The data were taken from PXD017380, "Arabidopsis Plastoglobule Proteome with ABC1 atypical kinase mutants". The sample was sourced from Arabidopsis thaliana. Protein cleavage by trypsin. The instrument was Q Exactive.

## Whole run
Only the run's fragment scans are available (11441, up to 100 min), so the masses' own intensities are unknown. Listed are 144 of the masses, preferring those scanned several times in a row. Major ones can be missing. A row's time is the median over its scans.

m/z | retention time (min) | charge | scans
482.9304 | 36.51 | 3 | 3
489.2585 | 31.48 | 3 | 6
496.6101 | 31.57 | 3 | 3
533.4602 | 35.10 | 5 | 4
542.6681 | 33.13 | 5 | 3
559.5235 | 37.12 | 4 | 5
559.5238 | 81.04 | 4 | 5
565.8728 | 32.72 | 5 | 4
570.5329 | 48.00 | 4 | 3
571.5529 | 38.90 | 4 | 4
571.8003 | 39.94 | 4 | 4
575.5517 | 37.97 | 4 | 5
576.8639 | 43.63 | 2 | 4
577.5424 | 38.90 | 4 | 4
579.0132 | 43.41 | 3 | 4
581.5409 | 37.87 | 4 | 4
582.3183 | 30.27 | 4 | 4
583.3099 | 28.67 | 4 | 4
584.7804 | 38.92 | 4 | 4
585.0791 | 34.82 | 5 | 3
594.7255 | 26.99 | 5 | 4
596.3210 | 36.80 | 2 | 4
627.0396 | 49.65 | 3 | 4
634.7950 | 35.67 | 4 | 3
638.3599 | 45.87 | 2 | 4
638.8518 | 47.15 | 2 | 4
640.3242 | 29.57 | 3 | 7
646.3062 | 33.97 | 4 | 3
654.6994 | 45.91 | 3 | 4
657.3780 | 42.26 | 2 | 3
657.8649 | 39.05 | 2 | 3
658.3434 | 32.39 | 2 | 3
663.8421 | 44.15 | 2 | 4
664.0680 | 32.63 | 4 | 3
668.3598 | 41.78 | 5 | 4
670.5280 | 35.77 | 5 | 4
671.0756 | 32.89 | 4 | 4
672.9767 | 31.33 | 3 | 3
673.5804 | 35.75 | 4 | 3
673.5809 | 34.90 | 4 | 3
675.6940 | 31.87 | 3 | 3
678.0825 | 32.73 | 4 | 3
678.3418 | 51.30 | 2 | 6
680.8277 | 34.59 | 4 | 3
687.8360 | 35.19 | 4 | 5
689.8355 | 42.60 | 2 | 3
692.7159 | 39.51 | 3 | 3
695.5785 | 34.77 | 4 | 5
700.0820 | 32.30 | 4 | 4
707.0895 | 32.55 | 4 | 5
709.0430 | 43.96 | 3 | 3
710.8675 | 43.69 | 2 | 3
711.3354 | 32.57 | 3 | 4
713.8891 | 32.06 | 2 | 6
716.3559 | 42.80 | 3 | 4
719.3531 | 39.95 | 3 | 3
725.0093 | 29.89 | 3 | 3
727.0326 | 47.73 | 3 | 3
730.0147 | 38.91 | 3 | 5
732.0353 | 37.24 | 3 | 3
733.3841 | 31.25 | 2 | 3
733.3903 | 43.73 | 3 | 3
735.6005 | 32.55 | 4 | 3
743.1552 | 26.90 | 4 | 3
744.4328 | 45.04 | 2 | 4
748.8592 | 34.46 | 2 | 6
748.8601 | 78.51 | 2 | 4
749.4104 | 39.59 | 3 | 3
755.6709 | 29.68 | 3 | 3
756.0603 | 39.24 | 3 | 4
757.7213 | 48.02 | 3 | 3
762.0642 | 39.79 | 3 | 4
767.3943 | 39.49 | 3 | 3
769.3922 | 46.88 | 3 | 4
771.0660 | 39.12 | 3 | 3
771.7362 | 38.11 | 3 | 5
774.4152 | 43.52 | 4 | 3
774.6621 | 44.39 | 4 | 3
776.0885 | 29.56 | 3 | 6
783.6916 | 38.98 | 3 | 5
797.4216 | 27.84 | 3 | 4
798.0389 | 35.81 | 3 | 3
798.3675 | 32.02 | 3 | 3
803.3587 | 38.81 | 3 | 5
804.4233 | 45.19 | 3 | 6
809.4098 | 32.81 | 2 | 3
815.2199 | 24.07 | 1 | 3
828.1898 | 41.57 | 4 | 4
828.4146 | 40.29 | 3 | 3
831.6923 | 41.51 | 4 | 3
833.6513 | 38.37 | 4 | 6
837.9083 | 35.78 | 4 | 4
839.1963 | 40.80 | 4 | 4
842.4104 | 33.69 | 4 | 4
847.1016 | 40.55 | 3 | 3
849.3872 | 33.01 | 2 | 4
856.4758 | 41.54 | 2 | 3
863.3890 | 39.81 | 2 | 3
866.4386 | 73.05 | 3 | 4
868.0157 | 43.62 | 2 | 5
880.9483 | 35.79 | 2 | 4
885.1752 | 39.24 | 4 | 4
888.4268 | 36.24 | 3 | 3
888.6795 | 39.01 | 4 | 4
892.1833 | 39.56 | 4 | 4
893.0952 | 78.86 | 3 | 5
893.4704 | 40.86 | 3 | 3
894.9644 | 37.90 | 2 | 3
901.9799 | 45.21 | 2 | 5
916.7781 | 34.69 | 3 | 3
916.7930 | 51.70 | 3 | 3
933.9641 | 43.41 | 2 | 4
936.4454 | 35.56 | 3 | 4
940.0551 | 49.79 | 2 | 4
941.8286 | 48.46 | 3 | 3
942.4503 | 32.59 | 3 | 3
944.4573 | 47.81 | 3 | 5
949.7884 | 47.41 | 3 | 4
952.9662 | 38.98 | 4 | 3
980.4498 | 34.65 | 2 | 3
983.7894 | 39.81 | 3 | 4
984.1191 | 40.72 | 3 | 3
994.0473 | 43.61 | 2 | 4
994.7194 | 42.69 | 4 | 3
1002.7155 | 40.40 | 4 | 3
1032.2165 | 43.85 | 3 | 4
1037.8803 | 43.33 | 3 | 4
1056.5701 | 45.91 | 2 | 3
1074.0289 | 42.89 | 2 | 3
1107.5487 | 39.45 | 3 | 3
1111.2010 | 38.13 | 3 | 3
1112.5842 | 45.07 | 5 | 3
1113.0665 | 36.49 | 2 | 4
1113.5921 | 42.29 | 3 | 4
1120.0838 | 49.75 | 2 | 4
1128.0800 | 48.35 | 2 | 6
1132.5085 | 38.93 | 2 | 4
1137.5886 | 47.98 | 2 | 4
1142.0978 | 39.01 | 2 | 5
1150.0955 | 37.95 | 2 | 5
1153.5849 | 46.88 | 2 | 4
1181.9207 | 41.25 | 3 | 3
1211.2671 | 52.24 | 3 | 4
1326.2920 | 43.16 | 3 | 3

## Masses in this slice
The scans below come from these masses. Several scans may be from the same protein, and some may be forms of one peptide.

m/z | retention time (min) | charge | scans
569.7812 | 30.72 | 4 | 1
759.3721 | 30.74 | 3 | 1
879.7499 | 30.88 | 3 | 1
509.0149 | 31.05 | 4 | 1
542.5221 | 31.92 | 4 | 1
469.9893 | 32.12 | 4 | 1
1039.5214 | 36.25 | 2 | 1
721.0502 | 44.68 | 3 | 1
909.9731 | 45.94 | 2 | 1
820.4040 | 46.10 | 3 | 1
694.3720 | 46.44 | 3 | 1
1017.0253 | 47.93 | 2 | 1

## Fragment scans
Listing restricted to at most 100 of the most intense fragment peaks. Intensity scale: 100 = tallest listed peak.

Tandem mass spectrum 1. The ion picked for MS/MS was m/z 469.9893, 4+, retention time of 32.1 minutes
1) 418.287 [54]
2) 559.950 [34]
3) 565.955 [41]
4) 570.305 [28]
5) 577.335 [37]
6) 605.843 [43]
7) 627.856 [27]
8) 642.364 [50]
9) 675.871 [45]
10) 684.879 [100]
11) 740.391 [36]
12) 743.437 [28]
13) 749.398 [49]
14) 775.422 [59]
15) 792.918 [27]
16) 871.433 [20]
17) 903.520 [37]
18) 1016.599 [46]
ID: YESENTHLKDELLSAK - secure
Annotated peaks:
y10++	577.335
y11++	627.856
y12-H2O++	675.871
y12++	684.879
y13-H2O++	740.391
y13++	749.398
y7	775.422
y14++	792.918
y8	903.520
y9	1016.599

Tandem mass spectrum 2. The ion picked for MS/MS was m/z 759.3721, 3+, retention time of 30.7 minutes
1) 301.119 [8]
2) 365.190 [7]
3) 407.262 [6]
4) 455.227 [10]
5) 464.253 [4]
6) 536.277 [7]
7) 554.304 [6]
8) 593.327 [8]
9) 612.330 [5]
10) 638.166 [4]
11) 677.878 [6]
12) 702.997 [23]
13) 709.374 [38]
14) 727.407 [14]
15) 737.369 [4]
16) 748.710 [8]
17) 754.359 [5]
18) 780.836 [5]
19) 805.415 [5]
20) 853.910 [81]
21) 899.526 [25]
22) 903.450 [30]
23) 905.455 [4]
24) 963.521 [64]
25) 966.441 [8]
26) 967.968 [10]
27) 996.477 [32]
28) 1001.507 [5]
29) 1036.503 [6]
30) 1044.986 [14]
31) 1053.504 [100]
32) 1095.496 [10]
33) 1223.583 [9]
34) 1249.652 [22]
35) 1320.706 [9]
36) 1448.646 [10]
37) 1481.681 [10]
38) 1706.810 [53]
ID: AVNGEVPKEEKEEEDGEFIK - secure
Annotated peaks:
y3	407.262
y5	593.327
y14++	853.910
y15++	903.450
y8	966.441
y16++	967.968
y17++	996.477
b10-NH3	1036.503
y18-NH3++	1044.986
b10	1053.504
y9	1095.496
y10	1223.583
y12	1481.681
y14	1706.810

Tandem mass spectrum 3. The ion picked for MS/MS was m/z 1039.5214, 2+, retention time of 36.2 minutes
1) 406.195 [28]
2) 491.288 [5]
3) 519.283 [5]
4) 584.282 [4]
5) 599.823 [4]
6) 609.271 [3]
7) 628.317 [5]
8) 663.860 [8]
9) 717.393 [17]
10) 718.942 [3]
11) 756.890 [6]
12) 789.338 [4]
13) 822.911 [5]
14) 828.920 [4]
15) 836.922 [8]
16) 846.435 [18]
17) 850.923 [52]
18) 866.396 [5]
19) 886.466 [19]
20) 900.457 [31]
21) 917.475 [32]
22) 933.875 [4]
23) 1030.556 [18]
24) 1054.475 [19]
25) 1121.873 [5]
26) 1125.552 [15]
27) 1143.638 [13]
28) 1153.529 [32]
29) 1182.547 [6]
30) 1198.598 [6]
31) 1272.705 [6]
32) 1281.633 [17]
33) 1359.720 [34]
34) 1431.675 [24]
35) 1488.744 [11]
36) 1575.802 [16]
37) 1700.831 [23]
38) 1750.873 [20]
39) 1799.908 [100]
ID: SLQSSSESELLAETNNQLK - probable
Annotated peaks:
y6	717.393
b8-NH3	789.338
y15-H2O++	822.911
y7	846.435
y8-NH3	900.457
y8	917.475
y9	1030.556
y10	1143.638
y12	1359.720
y13	1488.744
y14	1575.802

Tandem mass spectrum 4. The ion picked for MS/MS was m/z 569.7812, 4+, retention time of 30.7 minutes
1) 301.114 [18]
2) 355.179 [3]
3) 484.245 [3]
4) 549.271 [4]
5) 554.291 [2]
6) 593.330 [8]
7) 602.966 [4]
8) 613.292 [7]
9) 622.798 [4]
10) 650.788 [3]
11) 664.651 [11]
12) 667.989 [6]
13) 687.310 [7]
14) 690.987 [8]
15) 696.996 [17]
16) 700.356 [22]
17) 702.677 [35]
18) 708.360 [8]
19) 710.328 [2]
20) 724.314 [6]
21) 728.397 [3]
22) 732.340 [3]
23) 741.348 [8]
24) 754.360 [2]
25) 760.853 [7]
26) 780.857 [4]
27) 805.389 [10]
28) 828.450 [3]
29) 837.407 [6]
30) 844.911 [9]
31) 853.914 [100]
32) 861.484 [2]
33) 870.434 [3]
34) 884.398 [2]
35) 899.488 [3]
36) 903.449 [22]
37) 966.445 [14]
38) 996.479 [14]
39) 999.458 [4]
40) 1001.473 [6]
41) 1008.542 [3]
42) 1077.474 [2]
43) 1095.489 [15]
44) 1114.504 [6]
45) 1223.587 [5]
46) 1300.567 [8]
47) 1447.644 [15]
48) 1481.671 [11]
Same neutral mass as scan 2, at another charge and at about the same time. Recurring here: that scan's y5, y8, y9, y10, y12, y14++, y15++ and y17++.
ID: AVNGEVPKEEKEEEDGEFIK - secure
Annotated peaks:
int. NGE	301.114
int. PKEE	484.245
y5	593.330
y17+++	664.651
y18+++	702.677
y6	708.360
y12-H2O++	732.340
y13++	805.389
y7	837.407
y14-H2O++	844.911
y14++	853.914
y15++	903.449
y8	966.445
y17++	996.479
y9-H2O	1077.474
y9	1095.489
y10	1223.587
y12	1481.671

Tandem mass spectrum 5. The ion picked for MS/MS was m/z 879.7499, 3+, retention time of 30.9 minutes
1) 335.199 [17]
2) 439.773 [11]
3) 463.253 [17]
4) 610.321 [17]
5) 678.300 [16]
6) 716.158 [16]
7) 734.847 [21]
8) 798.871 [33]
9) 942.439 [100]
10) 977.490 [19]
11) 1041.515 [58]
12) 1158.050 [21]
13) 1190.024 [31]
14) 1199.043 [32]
ID: LQSQISSHTEENNQVNAM[Oxidation]FQSTK - probable
Annotated peaks:
y3	335.199
y4	463.253
y5	610.321
b13++	734.847
b14++	798.871
y8	942.439
y9	1041.515
y21-NH3++	1190.024

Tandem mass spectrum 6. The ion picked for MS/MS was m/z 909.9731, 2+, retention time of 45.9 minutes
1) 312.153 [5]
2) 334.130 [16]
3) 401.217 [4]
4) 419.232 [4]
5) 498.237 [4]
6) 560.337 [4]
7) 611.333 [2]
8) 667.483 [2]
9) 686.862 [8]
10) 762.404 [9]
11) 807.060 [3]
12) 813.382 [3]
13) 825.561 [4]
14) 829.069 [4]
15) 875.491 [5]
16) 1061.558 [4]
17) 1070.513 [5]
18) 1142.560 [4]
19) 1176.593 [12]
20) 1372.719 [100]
ID: EFGIPVDWLSDTGVVGK - probable
Annotated peaks:
int. PVDW	498.237
y6	560.337
y13++	686.862
y8	762.404
y9	875.491
y10	1061.558
y11	1176.593
y13	1372.719

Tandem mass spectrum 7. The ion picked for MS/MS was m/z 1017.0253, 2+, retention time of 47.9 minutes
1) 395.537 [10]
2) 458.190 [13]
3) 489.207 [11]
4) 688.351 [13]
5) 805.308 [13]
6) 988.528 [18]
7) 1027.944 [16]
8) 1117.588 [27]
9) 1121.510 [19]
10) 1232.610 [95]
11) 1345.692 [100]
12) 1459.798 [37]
ID: VSSTEALIDELTQELEQK - uncertain
Annotated peaks:
b7	688.351
y8	988.528
y9	1117.588
y10	1232.610
y11	1345.692

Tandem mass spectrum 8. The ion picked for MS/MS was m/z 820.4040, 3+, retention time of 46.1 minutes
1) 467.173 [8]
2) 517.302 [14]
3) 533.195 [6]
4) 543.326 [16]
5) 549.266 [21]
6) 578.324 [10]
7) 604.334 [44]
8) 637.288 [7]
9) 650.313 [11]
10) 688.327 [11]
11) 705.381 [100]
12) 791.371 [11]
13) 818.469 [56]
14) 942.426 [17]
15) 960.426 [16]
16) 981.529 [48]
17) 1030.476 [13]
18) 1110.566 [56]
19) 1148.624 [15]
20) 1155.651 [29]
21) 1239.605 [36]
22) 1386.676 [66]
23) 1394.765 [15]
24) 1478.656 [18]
ID: SIGDESVSQGLFEEYITSLQEK - probable
Annotated peaks:
y4	517.302
y5	604.334
b7	688.327
y6	705.381
y7	818.469
b10-H2O	942.426
b10	960.426
y8	981.529
y9	1110.566
y10	1239.605
y11	1386.676
b14	1478.656

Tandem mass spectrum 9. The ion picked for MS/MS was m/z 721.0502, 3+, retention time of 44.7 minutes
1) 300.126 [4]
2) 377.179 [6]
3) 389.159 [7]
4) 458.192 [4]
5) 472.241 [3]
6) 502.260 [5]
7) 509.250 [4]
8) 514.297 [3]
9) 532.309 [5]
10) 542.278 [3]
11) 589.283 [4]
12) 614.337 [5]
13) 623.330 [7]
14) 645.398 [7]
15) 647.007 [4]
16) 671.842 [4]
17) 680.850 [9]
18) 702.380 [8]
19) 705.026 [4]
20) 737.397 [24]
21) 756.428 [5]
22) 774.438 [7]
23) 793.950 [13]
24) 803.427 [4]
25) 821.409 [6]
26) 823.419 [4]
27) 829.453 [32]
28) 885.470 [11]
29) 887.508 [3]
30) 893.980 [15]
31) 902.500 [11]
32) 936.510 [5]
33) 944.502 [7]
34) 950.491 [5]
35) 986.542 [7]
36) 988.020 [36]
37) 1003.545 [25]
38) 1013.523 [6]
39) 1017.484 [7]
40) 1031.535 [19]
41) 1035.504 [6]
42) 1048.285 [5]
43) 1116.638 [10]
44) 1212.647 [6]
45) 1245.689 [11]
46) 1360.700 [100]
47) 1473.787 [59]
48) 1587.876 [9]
ID: VSSTEALIDELTQELEQKK - secure
Annotated peaks:
int. ELTQ	472.241
y4-H2O	514.297
y4	532.309
y10-H2O++	614.337
y5	645.398
y11-H2O++	671.842
y11++	680.850
y12++	737.397
y6-H2O	756.428
y6	774.438
y14++	829.453
y7-NH3	885.470
y15++	893.980
y7	902.500
y16++	944.502
y17++	988.020
y8	1003.545
y18++	1031.535
y9	1116.638
y10	1245.689
y11	1360.700
y12	1473.787

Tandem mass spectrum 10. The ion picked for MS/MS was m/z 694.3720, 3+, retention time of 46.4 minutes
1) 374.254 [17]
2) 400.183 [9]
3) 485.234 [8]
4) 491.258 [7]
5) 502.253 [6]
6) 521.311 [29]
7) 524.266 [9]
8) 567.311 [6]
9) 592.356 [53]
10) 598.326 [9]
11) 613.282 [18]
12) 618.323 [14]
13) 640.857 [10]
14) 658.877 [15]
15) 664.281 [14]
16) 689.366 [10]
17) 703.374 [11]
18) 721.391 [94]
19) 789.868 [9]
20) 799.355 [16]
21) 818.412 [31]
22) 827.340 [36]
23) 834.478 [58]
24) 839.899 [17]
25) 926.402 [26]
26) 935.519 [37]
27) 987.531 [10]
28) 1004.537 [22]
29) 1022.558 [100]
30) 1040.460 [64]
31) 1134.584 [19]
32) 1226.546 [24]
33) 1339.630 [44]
ID: GYLGQVAELQSTLEAFQVK - secure
Annotated peaks:
y4	521.311
y5	592.356
b6	618.323
b7	689.366
y6-H2O	703.374
y6	721.391
b8	818.412
y7	834.478
y8	935.519
y9-H2O	1004.537
y9	1022.558

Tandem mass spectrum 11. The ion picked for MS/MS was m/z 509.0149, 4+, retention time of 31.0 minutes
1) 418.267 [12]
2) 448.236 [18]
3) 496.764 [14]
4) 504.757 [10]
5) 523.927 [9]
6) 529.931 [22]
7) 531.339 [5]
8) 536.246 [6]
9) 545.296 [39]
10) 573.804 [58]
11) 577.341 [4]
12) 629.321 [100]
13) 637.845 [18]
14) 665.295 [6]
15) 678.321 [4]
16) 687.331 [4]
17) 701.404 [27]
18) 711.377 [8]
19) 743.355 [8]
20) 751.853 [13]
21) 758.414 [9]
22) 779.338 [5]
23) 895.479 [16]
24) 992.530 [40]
ID: RYESENTHLKDELLSAK - probable
Annotated peaks:
y4	418.267
prec-NH3++++	504.757
b4	536.246
y10++	577.341
b5	665.295
b11-H2O++	678.321
b11++	687.331
b12++	751.853
b6	779.338

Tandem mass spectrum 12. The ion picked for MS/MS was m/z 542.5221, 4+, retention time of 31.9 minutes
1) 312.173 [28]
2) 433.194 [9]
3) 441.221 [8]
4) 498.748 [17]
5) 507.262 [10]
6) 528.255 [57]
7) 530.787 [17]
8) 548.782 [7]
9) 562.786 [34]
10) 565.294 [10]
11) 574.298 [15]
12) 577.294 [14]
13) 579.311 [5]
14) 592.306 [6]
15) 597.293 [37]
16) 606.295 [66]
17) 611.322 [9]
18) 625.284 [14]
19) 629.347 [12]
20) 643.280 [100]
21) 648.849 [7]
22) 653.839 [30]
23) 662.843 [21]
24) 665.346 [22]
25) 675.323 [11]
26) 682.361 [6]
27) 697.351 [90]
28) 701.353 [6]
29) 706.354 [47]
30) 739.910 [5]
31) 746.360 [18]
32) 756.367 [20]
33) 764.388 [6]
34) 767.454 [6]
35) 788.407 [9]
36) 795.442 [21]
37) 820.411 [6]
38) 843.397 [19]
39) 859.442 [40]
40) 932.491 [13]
ID: RM[Oxidation]ELEALHQSLSIDSEHR - secure
Annotated peaks:
y2	312.173
b3	433.194
y3	441.221
b8++	498.748
y4	528.255
b9++	562.786
y10-H2O++	577.294
b10-H2O++	597.293
b10++	606.295
y5	643.280
b11-H2O++	653.839
b11++	662.843
b5	675.323
b12-H2O++	697.351
b12++	706.354
b6	746.360
y6	756.367
b7-CH4SO	795.442
b14++	820.411
y7	843.397
b7	859.442

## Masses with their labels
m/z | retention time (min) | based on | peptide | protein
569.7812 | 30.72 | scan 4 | AVNGEVPKEEKEEEDGEFIK | PICC
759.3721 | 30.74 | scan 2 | AVNGEVPKEEKEEEDGEFIK | PICC
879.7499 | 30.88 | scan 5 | LQSQISSHTEENNQVNAM[Oxidation]FQSTK | PICC
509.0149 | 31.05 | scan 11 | RYESENTHLKDELLSAK | PICC
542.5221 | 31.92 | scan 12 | RM[Oxidation]ELEALHQSLSIDSEHR | PICC
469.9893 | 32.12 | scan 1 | YESENTHLKDELLSAK | PICC
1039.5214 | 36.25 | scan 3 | SLQSSSESELLAETNNQLK | PICC
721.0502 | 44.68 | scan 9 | VSSTEALIDELTQELEQKK | PICC
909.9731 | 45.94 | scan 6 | EFGIPVDWLSDTGVVGK | CHUP1
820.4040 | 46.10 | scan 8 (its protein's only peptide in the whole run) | SIGDESVSQGLFEEYITSLQEK | PRP40A (rests on one peptide)
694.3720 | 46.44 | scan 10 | GYLGQVAELQSTLEAFQVK | PICC
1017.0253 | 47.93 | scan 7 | VSSTEALIDELTQELEQK (uncertain) | PICC, if the peptide is right

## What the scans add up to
- Scans 1, 2, 3, 4, 5, 9, 10, 11 and 12: 8 peptides of Early endosome antigen (PICC, F4ISU2). These scans cover residues 31-50, 111-127, 308-326, 666-684, 790-807, 885-903 and 1067-1089 of its 1333 residues. Scan 7 may belong here too.